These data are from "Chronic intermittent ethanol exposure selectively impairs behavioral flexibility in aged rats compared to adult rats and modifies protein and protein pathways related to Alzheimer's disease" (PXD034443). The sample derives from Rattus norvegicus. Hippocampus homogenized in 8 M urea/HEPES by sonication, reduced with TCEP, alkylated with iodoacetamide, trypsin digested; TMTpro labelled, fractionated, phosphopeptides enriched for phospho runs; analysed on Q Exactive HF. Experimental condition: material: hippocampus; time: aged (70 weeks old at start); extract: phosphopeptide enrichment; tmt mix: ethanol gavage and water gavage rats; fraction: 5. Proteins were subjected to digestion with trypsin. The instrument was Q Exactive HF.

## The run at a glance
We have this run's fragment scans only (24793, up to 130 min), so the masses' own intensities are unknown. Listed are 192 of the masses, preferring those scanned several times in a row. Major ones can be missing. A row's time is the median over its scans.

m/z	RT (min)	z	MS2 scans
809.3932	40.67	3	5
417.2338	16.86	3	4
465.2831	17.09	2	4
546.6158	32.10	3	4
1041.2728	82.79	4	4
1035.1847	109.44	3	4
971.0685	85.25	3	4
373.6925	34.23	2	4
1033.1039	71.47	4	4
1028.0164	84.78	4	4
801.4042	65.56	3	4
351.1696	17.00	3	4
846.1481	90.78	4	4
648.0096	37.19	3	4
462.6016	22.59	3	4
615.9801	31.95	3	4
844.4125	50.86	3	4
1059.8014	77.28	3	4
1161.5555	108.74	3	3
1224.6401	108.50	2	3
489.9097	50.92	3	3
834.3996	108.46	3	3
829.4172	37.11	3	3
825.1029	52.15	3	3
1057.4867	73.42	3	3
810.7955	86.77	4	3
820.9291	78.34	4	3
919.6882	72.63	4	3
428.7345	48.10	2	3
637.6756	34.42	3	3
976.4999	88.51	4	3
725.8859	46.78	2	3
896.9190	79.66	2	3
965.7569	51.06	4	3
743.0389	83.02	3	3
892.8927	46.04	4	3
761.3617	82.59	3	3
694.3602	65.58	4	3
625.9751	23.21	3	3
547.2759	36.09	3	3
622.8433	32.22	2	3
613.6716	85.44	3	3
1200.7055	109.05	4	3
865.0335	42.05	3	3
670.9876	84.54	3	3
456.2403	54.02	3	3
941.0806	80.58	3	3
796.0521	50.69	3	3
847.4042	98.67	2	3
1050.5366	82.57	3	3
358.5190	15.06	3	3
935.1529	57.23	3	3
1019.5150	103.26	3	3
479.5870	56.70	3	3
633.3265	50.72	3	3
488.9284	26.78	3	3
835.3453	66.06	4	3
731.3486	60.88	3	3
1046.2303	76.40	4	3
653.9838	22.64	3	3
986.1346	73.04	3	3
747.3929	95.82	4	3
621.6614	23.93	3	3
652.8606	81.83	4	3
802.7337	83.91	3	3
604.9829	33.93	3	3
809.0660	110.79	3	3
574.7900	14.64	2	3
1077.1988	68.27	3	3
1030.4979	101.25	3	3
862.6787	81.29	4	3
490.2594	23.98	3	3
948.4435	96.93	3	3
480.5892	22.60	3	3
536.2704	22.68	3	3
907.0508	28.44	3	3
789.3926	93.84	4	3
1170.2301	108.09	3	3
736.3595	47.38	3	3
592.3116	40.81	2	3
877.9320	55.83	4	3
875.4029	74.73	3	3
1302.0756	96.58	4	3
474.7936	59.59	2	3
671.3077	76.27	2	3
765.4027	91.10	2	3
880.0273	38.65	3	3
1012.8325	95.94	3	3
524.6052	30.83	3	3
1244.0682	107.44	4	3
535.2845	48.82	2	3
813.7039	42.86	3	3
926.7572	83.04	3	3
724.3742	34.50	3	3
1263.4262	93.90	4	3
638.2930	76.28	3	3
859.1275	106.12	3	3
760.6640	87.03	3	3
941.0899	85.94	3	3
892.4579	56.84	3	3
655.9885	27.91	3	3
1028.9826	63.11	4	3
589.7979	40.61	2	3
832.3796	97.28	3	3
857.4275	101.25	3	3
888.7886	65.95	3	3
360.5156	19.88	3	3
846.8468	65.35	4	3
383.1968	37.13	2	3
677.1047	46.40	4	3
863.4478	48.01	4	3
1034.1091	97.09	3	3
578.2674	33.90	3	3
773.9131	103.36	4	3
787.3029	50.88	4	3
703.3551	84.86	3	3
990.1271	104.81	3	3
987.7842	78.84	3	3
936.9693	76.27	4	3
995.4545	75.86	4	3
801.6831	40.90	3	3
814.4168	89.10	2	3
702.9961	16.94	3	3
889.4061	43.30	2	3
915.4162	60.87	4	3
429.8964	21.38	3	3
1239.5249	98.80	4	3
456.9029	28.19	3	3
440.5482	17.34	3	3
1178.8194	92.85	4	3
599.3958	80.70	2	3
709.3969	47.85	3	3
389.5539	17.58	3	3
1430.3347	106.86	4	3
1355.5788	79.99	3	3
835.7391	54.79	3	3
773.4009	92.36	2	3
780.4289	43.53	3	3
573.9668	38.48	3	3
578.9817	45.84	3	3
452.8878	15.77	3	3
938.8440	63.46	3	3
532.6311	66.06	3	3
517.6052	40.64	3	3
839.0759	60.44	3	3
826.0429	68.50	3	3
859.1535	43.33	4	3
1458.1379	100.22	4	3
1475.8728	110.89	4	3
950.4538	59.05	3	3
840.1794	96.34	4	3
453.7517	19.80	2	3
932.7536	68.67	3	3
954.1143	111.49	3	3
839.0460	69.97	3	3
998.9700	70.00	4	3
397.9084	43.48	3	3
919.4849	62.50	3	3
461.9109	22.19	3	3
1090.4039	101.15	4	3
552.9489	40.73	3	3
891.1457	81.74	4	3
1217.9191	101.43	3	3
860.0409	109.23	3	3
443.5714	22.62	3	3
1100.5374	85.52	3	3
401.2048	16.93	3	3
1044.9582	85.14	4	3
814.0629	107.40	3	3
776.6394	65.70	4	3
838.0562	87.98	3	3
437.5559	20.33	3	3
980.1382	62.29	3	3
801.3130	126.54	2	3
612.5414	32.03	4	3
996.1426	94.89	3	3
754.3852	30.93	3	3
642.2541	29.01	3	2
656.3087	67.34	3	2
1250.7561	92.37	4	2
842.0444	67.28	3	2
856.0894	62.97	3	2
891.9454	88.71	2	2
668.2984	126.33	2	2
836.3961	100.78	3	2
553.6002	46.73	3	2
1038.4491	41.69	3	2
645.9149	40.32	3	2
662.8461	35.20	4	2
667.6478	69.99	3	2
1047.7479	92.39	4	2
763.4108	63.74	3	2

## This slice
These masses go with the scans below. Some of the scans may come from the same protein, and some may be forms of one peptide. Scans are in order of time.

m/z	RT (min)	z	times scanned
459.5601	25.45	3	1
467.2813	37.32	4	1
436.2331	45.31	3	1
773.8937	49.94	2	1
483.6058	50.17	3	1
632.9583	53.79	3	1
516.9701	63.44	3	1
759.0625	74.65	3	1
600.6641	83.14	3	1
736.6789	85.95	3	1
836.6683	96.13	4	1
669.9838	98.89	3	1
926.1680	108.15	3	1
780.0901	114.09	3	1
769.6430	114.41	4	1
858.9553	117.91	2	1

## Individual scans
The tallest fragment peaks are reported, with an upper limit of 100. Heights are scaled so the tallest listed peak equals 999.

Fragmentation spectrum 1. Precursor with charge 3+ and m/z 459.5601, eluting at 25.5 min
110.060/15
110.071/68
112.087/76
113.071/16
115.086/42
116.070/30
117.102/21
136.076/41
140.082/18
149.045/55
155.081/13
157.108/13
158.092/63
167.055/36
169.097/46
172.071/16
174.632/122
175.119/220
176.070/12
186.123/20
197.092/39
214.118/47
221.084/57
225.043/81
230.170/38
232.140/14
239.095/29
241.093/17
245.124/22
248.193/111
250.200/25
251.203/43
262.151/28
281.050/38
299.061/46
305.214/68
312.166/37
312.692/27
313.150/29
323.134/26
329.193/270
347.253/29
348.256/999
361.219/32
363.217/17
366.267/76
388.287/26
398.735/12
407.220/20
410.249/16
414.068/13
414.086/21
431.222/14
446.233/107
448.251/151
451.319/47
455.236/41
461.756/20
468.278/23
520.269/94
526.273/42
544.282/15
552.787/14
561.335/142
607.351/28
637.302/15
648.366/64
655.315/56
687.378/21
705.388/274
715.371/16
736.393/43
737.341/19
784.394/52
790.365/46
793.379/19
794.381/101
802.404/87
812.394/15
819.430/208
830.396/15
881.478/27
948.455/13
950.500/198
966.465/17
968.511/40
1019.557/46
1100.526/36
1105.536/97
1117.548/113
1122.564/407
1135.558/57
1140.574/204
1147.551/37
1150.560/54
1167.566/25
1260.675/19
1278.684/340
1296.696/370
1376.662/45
Top hit: (+304.21)-YREAGS(+79.97)PGR, toss-up
From: Sorting nexin 29 (Tnfrsf17, D3ZKQ8), if the peptide is right
Identified fragments:
175.12	y1 +R
232.14	y2 +G
329.19	y3 +P
468.28	b1 +(+304.21)-Y
312.69	b2++ +R
881.48	b5 +EAG
157.11	y1-H2O
158.09	y1-NH3
312.17	y3-NH3
455.24	y5-H3PO4
526.27	y6-H3PO4
655.32	y7-H3PO4
607.35	b2-NH3
736.39	b3-NH3
950.50	b6-H3PO4
552.79	b8-H3PO4++
1376.66	precursor
112.09	immonium R-NH3
136.08	immonium Y
305.21	whole tag

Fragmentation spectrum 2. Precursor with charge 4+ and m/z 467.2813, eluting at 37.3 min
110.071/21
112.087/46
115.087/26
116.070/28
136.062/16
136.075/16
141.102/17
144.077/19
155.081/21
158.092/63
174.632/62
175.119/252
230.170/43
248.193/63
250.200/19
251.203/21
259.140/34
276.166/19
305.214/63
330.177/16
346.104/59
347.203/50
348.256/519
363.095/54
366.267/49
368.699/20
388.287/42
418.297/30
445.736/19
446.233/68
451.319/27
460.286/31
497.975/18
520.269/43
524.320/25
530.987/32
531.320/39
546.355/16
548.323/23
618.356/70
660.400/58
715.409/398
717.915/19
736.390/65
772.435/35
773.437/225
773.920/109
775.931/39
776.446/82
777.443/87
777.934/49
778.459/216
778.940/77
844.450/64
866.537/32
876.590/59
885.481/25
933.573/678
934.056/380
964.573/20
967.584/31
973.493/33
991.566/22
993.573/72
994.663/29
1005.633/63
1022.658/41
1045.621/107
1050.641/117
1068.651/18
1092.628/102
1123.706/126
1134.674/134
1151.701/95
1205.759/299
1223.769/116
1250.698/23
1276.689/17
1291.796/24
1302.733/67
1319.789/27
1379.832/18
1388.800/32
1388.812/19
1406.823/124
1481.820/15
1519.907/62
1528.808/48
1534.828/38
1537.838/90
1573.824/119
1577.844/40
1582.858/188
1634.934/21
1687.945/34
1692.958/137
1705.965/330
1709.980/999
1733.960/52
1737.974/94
Top hit: (+304.21)-RK(+304.21)EEPASLATR, near certain
From: RAS protein activator like 1 (Rasal1, D3ZHY9)
Identified fragments:
175.12	y1 +R
276.17	y2 +T
347.20	y3 +A
460.29	y4 +L
618.36	y6 +AS
715.41	y7 +P
844.45	y8 +E
973.49	y9 +E
1022.66	b3 +(+304.21)-RK(+304.21)E
1151.70	b4 +E
1319.79	b6 +PA
660.40	b6++
1406.82	b7 +S
1519.91	b8 +L
530.99	b9+++ +A
158.09	y1-NH3
259.14	y2-NH3
330.18	y3-NH3
876.59	b2-NH3
1005.63	b3-NH3
1134.67	b4-NH3
1388.81	b7-H2O
994.66	a3
1123.71	a4
1291.80	a6
112.09	immonium R-NH3
305.21	whole tag
531.32	b9+++ 13C

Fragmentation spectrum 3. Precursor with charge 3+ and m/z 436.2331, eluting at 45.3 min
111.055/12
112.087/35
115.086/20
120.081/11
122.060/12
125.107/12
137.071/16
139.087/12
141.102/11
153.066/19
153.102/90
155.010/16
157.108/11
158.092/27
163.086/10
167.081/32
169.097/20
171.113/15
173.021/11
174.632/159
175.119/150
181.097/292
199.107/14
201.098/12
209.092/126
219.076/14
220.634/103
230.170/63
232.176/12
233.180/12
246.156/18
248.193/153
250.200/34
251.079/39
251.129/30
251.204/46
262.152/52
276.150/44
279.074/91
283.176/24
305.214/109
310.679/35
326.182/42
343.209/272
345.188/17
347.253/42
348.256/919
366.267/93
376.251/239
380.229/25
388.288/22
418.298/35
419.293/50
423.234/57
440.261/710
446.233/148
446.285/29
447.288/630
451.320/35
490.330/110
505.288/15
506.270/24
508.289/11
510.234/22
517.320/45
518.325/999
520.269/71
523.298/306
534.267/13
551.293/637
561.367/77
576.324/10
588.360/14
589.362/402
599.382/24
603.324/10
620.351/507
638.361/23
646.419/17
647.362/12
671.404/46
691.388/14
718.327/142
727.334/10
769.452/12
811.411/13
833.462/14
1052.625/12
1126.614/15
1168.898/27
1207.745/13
Top hit: (+304.21)-AAAAPT(+79.97)PPAR, near certain
From: Serine/arginine repetitive matrix 3 (Srrm3, D3ZQH1)
Identified fragments:
175.12	y1 +R
246.16	y2 +A
343.21	y3 +P
440.26	y4 +P
220.63	y4++
718.33	y6 +PT(+79.97)
376.25	b1 +(+304.21)-A
447.29	b2 +A
518.33	b3 +A
589.36	b4 +A
157.11	y1-H2O
158.09	y1-NH3
326.18	y3-NH3
423.23	y4-NH3
523.30	y5-H3PO4
262.15	y5-H3PO4++
620.35	y6-H3PO4
310.68	y6-H3PO4++
691.39	y7-H3PO4
833.46	y9-H3PO4
769.45	b6-H3PO4
348.26	a1
419.29	a2
490.33	a3
561.37	a4
141.10	int AP-CO
169.10	int AP
251.08	int PT(+79.97)-CO
279.07	int PT(+79.97)
112.09	immonium R-NH3
305.21	whole tag

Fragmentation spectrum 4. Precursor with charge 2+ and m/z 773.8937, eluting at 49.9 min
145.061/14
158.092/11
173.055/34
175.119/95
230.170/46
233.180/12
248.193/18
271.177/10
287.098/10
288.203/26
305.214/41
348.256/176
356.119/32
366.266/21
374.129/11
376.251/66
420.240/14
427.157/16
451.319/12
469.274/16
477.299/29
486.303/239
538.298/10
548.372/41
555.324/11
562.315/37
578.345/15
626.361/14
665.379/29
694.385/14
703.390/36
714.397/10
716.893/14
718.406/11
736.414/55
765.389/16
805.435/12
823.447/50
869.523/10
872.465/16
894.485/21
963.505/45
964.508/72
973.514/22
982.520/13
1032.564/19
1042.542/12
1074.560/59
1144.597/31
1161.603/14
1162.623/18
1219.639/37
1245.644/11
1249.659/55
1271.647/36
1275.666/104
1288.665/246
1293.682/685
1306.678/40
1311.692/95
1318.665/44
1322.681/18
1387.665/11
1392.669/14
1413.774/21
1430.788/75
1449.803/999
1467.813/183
Top hit: (+304.21)-ATTSASAS(+79.97)PTLR, near certain
From: Auxilin (Dnajc6, A0A8I6AMT9)
Identified fragments:
175.12	y1 +R
288.20	y2 +L
486.30	y4 +PT
376.25	b1 +(+304.21)-A
477.30	b2 +T
578.35	b3 +T
665.38	b4 +S
736.41	b5 +A
823.45	b6 +S
894.49	b7 +A
158.09	y1-NH3
271.18	y2-NH3
469.27	y4-NH3
555.32	y5-H3PO4
626.36	y6-H3PO4
718.41	b5-H2O
805.44	b6-H2O
963.51	b8-H3PO4
1161.60	b10-H3PO4
348.26	a1
305.21	whole tag

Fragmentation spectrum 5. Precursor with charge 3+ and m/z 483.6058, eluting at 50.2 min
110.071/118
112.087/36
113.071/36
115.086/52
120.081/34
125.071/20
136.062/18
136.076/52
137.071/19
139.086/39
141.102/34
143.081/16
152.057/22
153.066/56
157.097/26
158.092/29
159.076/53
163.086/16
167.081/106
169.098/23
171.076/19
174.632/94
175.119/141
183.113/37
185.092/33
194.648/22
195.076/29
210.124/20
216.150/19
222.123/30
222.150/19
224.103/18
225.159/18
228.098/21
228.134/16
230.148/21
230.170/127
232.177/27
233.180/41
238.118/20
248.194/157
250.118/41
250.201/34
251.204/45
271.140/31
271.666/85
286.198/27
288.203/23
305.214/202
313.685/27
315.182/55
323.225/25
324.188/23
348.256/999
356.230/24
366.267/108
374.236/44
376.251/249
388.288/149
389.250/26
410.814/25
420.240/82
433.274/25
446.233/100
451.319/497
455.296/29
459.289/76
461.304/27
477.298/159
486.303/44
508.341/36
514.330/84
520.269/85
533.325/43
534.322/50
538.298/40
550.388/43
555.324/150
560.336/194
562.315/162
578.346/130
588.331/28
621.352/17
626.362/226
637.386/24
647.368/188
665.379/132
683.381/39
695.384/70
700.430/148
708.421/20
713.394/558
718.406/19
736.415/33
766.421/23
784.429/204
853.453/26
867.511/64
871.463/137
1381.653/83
Against scan 4, this peptide measures about 97.98 Da lighter. Recurring here: that scan's b1, b2, b3, b4, b5, y1, y2 and y4.
Top hit: (+304.21)-ATTSASAS(-18.01)PTLR, very likely
From: Auxilin (Dnajc6, A0A8I6AMT9)
Identified fragments:
175.12	y1 +R
288.20	y2 +L
389.25	y3 +T
486.30	y4 +P
555.32	y5 +S(-18.01)
626.36	y6 +A
313.69	y6++
713.39	y7 +S
784.43	y8 +A
871.46	y9 +S
376.25	b1 +(+304.21)-A
477.30	b2 +T
578.35	b3 +T
665.38	b4 +S
736.42	b5 +A
158.09	y1-NH3
538.30	y5-NH3
695.38	y7-H2O
766.42	y8-H2O
853.45	y9-H2O
459.29	b2-H2O
560.34	b3-H2O
647.37	b4-H2O
718.41	b5-H2O
348.26	a1
637.39	a4
708.42	a5
139.09	int S(-18.01)P-CO
159.08	int SA
167.08	int S(-18.01)P
228.10	int SAS(-18.01)
238.12	int AS(-18.01)P
112.09	immonium R-NH3
305.21	whole tag

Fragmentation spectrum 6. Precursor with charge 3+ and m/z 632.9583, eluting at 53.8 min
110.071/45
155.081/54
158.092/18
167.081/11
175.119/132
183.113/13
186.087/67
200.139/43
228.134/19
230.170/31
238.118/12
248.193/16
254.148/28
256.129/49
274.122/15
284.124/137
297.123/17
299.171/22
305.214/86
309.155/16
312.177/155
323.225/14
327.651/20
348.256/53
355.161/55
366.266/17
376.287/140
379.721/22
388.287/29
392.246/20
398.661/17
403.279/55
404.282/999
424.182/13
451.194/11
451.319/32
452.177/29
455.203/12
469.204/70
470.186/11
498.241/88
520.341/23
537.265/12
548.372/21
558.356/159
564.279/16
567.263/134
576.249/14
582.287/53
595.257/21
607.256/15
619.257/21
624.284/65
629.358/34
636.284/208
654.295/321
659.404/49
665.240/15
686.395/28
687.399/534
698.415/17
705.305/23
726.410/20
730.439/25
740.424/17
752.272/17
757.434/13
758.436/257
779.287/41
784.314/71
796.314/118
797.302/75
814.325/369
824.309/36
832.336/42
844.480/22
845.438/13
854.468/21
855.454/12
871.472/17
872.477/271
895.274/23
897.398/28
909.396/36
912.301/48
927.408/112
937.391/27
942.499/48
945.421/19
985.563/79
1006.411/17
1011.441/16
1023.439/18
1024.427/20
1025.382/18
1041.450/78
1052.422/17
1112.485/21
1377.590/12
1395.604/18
Top hit: (+304.21)-VPGEANLC(+57.02)SS(+79.97)GEHR, near certain
From: Lemur tyrosine kinase 3 (Lmtk3, A0ABK0M1V4)
Identified fragments:
175.12	y1 +R
312.18	y2 +H
498.24	y4 +GE
665.24	y5 +S(+79.97)
752.27	y6 +S
912.30	y7 +C(+57.02)
1025.38	y8 +L
404.28	b1 +(+304.21)-V
558.36	b3 +PG
687.40	b4 +E
758.44	b5 +A
872.48	b6 +N
985.56	b7 +L
158.09	y1-NH3
567.26	y5-H3PO4
654.30	y6-H3PO4
327.65	y6-H3PO4++
814.33	y7-H3PO4
895.27	y7-NH3
927.41	y8-H3PO4
1041.45	y9-H3PO4
1112.49	y10-H3PO4
1395.60	y13-H3PO4
740.42	b5-H2O
854.47	b6-H2O
855.45	b6-NH3
376.29	a1
659.40	a4
730.44	a5
844.48	a6
155.08	int PG
186.09	int AN
200.14	int NL-CO
228.13	int NL
274.12	int LC(+57.02)
284.12	int PGE
299.17	int ANL
355.16	int PGEA
469.20	int PGEAN
582.29	int PGEANL
110.07	immonium H
305.21	whole tag

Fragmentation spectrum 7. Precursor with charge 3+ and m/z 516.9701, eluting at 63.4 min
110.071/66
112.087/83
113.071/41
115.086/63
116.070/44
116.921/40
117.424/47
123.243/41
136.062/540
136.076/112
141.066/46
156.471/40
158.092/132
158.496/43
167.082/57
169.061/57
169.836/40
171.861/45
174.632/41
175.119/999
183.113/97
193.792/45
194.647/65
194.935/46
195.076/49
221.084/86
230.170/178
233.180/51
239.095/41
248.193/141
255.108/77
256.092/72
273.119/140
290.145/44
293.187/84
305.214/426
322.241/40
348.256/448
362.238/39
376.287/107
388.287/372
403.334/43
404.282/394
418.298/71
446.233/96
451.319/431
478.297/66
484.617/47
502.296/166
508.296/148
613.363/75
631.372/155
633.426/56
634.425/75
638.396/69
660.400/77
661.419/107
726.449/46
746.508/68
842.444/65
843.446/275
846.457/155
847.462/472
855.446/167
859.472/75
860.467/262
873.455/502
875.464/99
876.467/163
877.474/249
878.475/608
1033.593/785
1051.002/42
Top hit: no reliable match

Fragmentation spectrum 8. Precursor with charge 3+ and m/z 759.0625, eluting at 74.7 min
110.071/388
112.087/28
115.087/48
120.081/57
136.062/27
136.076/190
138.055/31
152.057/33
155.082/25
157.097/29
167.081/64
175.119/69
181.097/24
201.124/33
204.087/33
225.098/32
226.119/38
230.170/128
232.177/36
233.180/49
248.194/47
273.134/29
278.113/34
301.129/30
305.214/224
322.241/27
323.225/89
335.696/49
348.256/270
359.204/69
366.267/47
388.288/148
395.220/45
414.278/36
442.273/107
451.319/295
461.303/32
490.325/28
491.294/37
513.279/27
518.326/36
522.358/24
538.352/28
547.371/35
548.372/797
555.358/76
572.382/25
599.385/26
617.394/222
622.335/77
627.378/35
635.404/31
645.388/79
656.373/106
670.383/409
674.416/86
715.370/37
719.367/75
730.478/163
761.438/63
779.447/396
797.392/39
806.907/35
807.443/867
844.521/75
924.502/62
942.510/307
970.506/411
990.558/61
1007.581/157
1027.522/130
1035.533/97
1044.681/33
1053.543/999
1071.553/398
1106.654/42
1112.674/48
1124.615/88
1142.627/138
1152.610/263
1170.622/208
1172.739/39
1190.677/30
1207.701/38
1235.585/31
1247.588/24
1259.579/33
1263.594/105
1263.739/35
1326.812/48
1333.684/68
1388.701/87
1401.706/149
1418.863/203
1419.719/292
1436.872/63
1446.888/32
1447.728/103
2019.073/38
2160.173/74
Top hit: (+304.21)-HLDHYTVYNLS(+79.97)PK(+304.21), near certain
From: Auxilin (Dnajc6, A0A8I6AMT9)
Identified fragments:
451.32	y1 +K(+304.21)
548.37	y2 +P
715.37	y3 +S(+79.97)
442.27	b1 +(+304.21)-H
555.36	b2 +L
670.38	b3 +D
335.70	b3++
807.44	b4 +H
970.51	b5 +Y
1071.55	b6 +T
1170.62	b7 +V
1333.68	b8 +Y
1447.73	b9 +N
617.39	y3-H3PO4
730.48	y4-H3PO4
844.52	y5-H3PO4
1007.58	y6-H3PO4
1106.65	y7-H3PO4
1207.70	y8-H3PO4
395.22	b4-H2O++
1053.54	b6-H2O
1152.61	b7-H2O
414.28	a1
779.45	a4
942.51	a5
1142.63	a7
201.12	int TV
273.13	int HY-CO
278.11	int YN
301.13	int HY
110.07	immonium H
136.08	immonium Y
305.21	whole tag

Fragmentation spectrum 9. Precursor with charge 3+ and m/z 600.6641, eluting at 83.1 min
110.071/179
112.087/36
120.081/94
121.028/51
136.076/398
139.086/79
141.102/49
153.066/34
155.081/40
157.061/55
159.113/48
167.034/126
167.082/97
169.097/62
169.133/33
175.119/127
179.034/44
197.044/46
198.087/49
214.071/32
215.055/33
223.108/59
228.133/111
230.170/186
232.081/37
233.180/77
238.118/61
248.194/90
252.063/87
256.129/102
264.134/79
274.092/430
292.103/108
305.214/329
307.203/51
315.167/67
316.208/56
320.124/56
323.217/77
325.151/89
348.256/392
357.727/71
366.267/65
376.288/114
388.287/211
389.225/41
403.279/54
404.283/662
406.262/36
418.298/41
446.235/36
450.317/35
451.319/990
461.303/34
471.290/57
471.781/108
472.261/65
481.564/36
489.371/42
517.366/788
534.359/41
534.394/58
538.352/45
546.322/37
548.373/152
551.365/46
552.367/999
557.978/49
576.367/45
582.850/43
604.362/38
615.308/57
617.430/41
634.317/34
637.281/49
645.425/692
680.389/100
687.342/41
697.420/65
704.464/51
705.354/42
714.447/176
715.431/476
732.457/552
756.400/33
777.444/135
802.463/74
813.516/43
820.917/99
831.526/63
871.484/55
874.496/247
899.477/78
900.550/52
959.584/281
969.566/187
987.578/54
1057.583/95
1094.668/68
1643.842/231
Top hit: (+304.21)-VIQSVS(+79.97)SYTK(+304.21), near certain
From: Auxilin (Dnajc6, A0A8I6AMT9)
Identified fragments:
451.32	y1 +K(+304.21)
552.37	y2 +T
715.43	y3 +Y
802.46	y4 +S
404.28	b1 +(+304.21)-V
517.37	b2 +I
645.43	b3 +Q
732.46	b4 +S
831.53	b5 +V
534.36	y2-H2O
697.42	y3-H2O
871.48	y5-H3PO4
1057.58	y7-H3PO4
714.45	b4-H2O
813.52	b5-H2O
900.55	b6-H3PO4
987.58	b7-H3PO4
376.29	a1
489.37	a2
617.43	a3
704.46	a4
315.17	int QSV
136.08	immonium Y
305.21	whole tag

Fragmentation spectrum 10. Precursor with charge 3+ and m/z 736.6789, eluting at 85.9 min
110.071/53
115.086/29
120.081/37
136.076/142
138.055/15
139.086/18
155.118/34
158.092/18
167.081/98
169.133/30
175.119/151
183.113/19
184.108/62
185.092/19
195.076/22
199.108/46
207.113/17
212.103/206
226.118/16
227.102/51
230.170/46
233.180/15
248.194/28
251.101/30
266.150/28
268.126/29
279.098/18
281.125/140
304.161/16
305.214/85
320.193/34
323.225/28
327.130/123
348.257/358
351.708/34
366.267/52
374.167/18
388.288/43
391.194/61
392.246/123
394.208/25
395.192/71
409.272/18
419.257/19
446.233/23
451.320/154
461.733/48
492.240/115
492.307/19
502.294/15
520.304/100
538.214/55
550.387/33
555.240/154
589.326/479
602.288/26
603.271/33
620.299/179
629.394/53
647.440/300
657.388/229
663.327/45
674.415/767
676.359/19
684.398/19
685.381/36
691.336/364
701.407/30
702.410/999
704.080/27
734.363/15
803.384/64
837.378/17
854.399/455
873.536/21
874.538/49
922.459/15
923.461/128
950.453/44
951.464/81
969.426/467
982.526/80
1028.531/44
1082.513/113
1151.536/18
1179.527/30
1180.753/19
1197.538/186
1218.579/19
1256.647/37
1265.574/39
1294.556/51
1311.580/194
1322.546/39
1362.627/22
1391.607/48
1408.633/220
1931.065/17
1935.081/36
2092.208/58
Top hit: unidentified

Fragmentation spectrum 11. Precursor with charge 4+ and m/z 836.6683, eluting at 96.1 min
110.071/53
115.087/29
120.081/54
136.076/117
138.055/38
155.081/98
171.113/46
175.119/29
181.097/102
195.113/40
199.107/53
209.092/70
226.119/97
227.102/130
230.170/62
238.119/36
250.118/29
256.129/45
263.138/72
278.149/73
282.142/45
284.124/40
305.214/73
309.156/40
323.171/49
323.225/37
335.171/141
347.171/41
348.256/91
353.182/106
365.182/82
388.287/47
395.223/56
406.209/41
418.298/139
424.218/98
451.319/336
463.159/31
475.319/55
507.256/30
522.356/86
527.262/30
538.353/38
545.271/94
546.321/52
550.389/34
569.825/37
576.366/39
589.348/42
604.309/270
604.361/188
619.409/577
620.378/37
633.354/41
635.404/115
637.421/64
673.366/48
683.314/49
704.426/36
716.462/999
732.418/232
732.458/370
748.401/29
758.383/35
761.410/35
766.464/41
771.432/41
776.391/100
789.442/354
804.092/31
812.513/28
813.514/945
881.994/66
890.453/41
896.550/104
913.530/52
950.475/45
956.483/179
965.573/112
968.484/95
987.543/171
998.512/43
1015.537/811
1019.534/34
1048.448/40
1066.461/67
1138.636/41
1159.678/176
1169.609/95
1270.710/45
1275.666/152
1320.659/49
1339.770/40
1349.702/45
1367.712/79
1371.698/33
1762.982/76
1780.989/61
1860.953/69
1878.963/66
Top hit: (+304.21)-LGEQGPEPGPTPPQTPT(+79.97)PPST(+79.97)PPPAK(+304.21), toss-up or (+304.21)-LGEQGPEPGPTPPQT(+79.97)PTPPST(+79.97)PPPAK(+304.21), long shot
The fragments leave the site open.
From: Rho GTPase-activating protein 17 (Arhgap17, Q99N37)
Identified fragments, assuming the first:
451.32	y1 +K(+304.21)
522.36	y2 +A
619.41	y3 +P
716.46	y4 +P
813.51	y5 +P
1275.67	y9
418.30	b1 +(+304.21)-L
475.32	b2 +G
604.36	b3 +E
732.42	b4 +Q
789.44	b5 +G
1015.54	b7 +PE
1169.61	b9 +PG
1367.71	b11 +PT
896.55	y6-H3PO4
589.35	y9-H3PO4++
1878.96	y15-H3PO4
771.43	b5-H2O
998.51	b7-NH3
1349.70	b11-H2O
576.37	a3
704.43	a4
987.54	a7
155.08	int GP
171.11	int PT-CO
181.10	int PT-H2O
195.11	int PP
199.11	int PT
209.09	int PE-H2O
226.12	int PQ
227.10	int PE
238.12	int GPT-H2O
256.13	int GPT
282.14	int PPS
284.12	int GPE
323.17	int PPQ
353.18	int PGPT
424.22	int TPPQ
463.16	int T(+79.97)PPS
305.21	whole tag

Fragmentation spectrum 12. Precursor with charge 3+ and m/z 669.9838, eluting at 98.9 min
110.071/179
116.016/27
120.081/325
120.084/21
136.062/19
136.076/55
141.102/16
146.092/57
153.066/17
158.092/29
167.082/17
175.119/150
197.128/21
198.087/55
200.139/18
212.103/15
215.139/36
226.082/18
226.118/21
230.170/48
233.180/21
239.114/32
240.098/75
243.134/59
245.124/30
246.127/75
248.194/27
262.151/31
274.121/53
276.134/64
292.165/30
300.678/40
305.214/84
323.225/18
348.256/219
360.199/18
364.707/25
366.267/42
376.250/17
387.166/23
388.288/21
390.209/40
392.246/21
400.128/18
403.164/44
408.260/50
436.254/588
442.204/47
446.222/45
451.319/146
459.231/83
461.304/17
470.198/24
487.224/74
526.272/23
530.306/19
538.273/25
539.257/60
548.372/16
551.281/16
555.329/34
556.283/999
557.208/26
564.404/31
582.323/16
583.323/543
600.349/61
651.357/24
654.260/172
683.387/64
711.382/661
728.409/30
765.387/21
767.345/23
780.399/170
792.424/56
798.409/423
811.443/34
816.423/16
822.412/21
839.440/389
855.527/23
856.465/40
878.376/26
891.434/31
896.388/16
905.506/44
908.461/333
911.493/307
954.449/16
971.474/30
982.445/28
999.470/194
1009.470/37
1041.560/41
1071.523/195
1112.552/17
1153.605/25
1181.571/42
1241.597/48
Top hit: (+304.21)-MFQQC(+57.02)LELPS(+79.97)QSR, near certain
From: Nck-associated protein 1 (Nckap1, P55161)
Identified fragments:
175.12	y1 +R
262.15	y2 +S
390.21	y3 +Q
557.21	y4 +S(+79.97)
654.26	y5 +P
767.35	y6 +L
896.39	y7 +E
1009.47	y8 +L
436.25	b1 +(+304.21)-M
583.32	b2 +F
711.38	b3 +Q
839.44	b4 +Q
999.47	b5 +C(+57.02)
1112.55	b6 +L
1241.60	b7 +E
158.09	y1-NH3
245.12	y2-NH3
459.23	y4-H3PO4
556.28	y5-H3PO4
798.41	y7-H3PO4
878.38	y7-H2O
911.49	y8-H3PO4
1071.52	y9-H3PO4
822.41	b4-NH3
982.45	b5-NH3
408.26	a1
555.33	a2
683.39	a3
811.44	a4
971.47	a5
215.14	int LE-CO
243.13	int LE
246.13	int C(+57.02)L-CO
274.12	int C(+57.02)L
276.13	int FQ
403.16	int C(+57.02)LE
120.08	immonium F
305.21	whole tag

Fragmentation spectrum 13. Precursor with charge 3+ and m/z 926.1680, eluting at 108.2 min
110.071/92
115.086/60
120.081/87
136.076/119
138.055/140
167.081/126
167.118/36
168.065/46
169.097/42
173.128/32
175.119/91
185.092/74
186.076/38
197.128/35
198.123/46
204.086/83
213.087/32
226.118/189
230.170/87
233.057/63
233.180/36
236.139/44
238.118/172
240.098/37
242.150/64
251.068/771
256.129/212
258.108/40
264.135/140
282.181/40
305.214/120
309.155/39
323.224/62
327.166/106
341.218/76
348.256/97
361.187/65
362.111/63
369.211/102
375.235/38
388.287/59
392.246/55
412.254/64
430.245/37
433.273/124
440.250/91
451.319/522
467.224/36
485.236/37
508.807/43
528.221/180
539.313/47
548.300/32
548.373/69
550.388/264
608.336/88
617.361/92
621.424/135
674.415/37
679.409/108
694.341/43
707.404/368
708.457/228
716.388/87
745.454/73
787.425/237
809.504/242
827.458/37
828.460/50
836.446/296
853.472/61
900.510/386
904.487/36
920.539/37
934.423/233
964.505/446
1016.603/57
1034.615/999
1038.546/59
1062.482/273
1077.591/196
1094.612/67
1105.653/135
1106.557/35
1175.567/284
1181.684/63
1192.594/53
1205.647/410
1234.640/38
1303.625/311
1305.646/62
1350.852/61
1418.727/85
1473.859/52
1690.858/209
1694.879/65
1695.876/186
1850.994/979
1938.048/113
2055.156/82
Top hit: (+304.21)-SFS(+79.97)VEQLQPSALAPQTSAVK(+304.21), near certain
From: KIAA1614 homolog (Kiaa1614, A0A1W2Q6M3)
Identified fragments:
451.32	y1 +K(+304.21)
550.39	y2 +V
621.42	y3 +A
708.46	y4 +S
809.50	y5 +T
1034.62	y7 +PQ
1105.65	y8 +A
1473.86	y12
392.25	b1 +(+304.21)-S
539.31	b2 +F
934.42	b5 +S(+79.97)VE
1062.48	b6 +Q
1175.57	b7 +L
1303.63	b8 +Q
920.54	y6-NH3
1016.60	y7-H2O
508.81	y7-H2O++
608.34	b3-H3PO4
707.40	b4-H3PO4
836.45	b5-H3PO4
964.51	b6-H3PO4
1077.59	b7-H3PO4
1205.65	b8-H3PO4
167.08	int PS-H2O
169.10	int AP
185.09	int PS
198.12	int QP-CO
226.12	int QP
238.12	int PSA-H2O
240.10	int EQ-H2O
242.15	int QL
256.13	int PSA
258.11	int EQ
282.18	int LAP
309.16	int PQT-H2O
327.17	int PQT
369.21	int PSAL
440.25	int PSALA
485.24	int PQTSA
120.08	immonium F
305.21	whole tag

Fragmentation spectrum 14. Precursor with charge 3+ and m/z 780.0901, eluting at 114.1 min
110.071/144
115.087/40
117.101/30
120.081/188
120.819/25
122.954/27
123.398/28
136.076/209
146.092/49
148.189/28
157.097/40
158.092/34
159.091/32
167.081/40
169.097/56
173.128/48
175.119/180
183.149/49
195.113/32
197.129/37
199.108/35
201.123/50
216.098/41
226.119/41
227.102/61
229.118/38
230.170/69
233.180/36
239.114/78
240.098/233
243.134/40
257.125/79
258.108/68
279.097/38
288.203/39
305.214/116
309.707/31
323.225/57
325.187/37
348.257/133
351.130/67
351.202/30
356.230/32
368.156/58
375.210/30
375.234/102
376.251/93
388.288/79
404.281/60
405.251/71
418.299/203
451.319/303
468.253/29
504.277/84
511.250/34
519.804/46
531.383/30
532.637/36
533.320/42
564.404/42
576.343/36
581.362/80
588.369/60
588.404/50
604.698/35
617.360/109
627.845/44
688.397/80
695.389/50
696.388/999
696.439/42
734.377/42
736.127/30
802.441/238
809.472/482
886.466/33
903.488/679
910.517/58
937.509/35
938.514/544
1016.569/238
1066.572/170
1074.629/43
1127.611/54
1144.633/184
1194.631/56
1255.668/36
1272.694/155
Top hit: (+304.21)-LYDIEQQQITNALESIR, near certain
From: Lambda-crystallin homolog (Cryl1, Q811X6)
Identified fragments:
175.12	y1 +R
288.20	y2 +I
375.23	y3 +S
504.28	y4 +E
617.36	y5 +L
688.40	y6 +A
802.44	y7 +N
903.49	y8 +T
1016.57	y9 +I
1144.63	y10 +Q
1272.69	y11 +Q
418.30	b1 +(+304.21)-L
581.36	b2 +Y
696.39	b3 +D
809.47	b4 +I
938.51	b5 +E
1066.57	b6 +Q
1194.63	b7 +Q
158.09	y1-NH3
886.47	y8-NH3
1127.61	y10-NH3
1255.67	y11-NH3
627.85	y11-H2O++
910.52	a5
173.13	int SI-CO
201.12	int SI
216.10	int TN
229.12	int DI
240.10	int EQ-H2O
243.13	int IE
257.13	int QQ
258.11	int EQ
279.10	int YD
136.08	immonium Y
305.21	whole tag

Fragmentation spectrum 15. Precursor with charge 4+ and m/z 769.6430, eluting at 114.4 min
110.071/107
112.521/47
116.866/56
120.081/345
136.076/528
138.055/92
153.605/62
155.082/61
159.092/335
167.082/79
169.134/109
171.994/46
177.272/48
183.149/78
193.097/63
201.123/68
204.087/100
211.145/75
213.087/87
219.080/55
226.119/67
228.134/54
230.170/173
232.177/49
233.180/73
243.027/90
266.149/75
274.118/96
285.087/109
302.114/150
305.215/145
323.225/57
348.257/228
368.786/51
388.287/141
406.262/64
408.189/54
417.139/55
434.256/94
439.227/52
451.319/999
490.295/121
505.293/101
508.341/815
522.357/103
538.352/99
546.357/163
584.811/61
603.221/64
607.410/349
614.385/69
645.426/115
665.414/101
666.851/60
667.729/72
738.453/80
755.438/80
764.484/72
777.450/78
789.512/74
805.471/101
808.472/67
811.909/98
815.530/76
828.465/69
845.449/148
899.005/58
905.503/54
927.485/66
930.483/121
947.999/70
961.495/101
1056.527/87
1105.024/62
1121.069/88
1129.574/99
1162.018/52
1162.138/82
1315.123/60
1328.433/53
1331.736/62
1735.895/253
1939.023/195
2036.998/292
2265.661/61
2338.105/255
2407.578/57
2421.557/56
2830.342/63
Top hit: (+304.21)-EAPGTTS(+79.97)PLRVELWDWDMVGK(+304.21), likely or (+304.21)-EAPGTT(+79.97)SPLRVELWDWDMVGK(+304.21), long shot or (+304.21)-EAPGT(+79.97)TSPLRVELWDWDMVGK(+304.21), long shot
The fragments leave the site open.
From: RAS protein activator like 1 (Rasal1, D3ZHY9)
Identified fragments, assuming the first:
451.32	y1 +K(+304.21)
508.34	y2 +G
607.41	y3 +V
738.45	y4 +M
434.26	b1 +(+304.21)-E
505.29	b2 +A
811.91	b12++
1735.90	b13 +L
961.50	b14++ +W
2037.00	b15 +D
2338.11	b17 +WD
930.48	b7-H3PO4
1939.02	b15-H3PO4
406.26	a1
226.12	int APG
417.14	int DWD
603.22	int WDWD
159.09	immonium W
305.22	whole tag

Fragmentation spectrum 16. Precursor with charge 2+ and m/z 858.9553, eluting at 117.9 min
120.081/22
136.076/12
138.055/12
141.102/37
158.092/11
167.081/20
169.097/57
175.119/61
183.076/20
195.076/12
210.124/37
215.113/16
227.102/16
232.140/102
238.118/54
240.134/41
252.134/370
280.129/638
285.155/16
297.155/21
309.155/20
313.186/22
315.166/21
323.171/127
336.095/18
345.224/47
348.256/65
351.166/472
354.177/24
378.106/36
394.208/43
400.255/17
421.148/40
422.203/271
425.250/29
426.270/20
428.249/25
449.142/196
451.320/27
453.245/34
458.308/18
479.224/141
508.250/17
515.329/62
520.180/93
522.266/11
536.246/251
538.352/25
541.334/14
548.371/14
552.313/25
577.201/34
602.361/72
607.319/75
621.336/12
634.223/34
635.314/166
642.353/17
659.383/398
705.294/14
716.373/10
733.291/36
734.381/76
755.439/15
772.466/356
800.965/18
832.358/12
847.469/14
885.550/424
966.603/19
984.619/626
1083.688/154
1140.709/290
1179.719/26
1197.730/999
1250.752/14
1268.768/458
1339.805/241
Top hit: (+42.01)-AS(+79.97)PAAGGVVIIGSGLIGR, near certain
From: Lambda-crystallin homolog (Cryl1, Q811X6)
Identified fragments:
175.12	y1 +R
232.14	y2 +G
345.22	y3 +I
458.31	y4 +L
515.33	y5 +G
602.36	y6 +S
659.38	y7 +G
772.47	y8 +I
885.55	y9 +I
984.62	y10 +V
1083.69	y11 +V
1140.71	y12 +G
1197.73	y13 +G
1268.77	y14 +A
1339.81	y15 +A
378.11	b3 +(+42.01)-AS(+79.97)P
449.14	b4 +A
520.18	b5 +A
577.20	b6 +G
634.22	b7 +G
733.29	b8 +V
832.36	b9 +V
158.09	y1-NH3
215.11	y2-NH3
642.35	y7-NH3
755.44	y8-NH3
966.60	y10-H2O
1179.72	y13-H2O
1250.75	y14-H2O
183.08	b2-H3PO4
280.13	b3-H3PO4
351.17	b4-H3PO4
422.20	b5-H3PO4
479.22	b6-H3PO4
536.25	b7-H3PO4
635.31	b8-H3PO4
734.38	b9-H3PO4
847.47	b10-H3PO4
421.15	a4
705.29	a8
141.10	int PA-CO
169.10	int PA
240.13	int PAA
285.16	int AGGV
297.16	int PAAG
313.19	int GGVV
315.17	int IGSG
336.10	int S(+79.97)PA
354.18	int PAAGG
453.25	int PAAGGV

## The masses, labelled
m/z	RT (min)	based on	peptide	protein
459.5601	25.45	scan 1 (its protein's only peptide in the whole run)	(+304.21)-YREAGS(+79.97)PGR (uncertain)	Tnfrsf17, if the peptide is right (rests on one peptide)
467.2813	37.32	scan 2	(+304.21)-RK(+304.21)EEPASLATR	Rasal1
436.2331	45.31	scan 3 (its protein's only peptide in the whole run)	(+304.21)-AAAAPT(+79.97)PPAR	Srrm3 (rests on one peptide)
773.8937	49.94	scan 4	(+304.21)-ATTSASAS(+79.97)PTLR	Dnajc6
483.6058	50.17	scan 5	(+304.21)-ATTSASAS(-18.01)PTLR	Dnajc6
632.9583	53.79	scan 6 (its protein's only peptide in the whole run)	(+304.21)-VPGEANLC(+57.02)SS(+79.97)GEHR	Lmtk3 (rests on one peptide)
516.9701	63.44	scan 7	unknown	-
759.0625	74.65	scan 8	(+304.21)-HLDHYTVYNLS(+79.97)PK(+304.21)	Dnajc6
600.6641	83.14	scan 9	(+304.21)-VIQSVS(+79.97)SYTK(+304.21)	Dnajc6
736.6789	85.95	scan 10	unknown	-
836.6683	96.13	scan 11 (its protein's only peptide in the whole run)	(+304.21)-LGEQGPEPGPTPPQTPT(+79.97)PPST(+79.97)PPPAK(+304.21) (site uncertain)	Arhgap17 (rests on one peptide)
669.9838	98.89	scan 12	(+304.21)-MFQQC(+57.02)LELPS(+79.97)QSR	Nckap1
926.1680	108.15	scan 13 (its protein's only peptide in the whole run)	(+304.21)-SFS(+79.97)VEQLQPSALAPQTSAVK(+304.21)	KIAA1614 homolog (A0A1W2Q6M3) (rests on one peptide)
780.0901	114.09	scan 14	(+304.21)-LYDIEQQQITNALESIR	Cryl1
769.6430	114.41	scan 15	(+304.21)-EAPGTTS(+79.97)PLRVELWDWDMVGK(+304.21) (site uncertain)	Rasal1
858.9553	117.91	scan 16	(+42.01)-AS(+79.97)PAAGGVVIIGSGLIGR	Cryl1

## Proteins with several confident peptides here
- Scans 2 and 15: 2 peptides of RAS protein activator like 1 (Rasal1, D3ZHY9). These scans cover residues 188-208 and 575-585 of its 801 residues.
- Scans 4, 5, 8 and 9: 3 peptides of Auxilin (Dnajc6, A0A8I6AMT9). These scans cover residues 107-116, 157-169 and 618-629 of its 968 residues.
- Scans 14 and 16: 2 peptides of Lambda-crystallin homolog (Cryl1, Q811X6). These scans cover residues 2-19 and 34-50 of its 319 residues.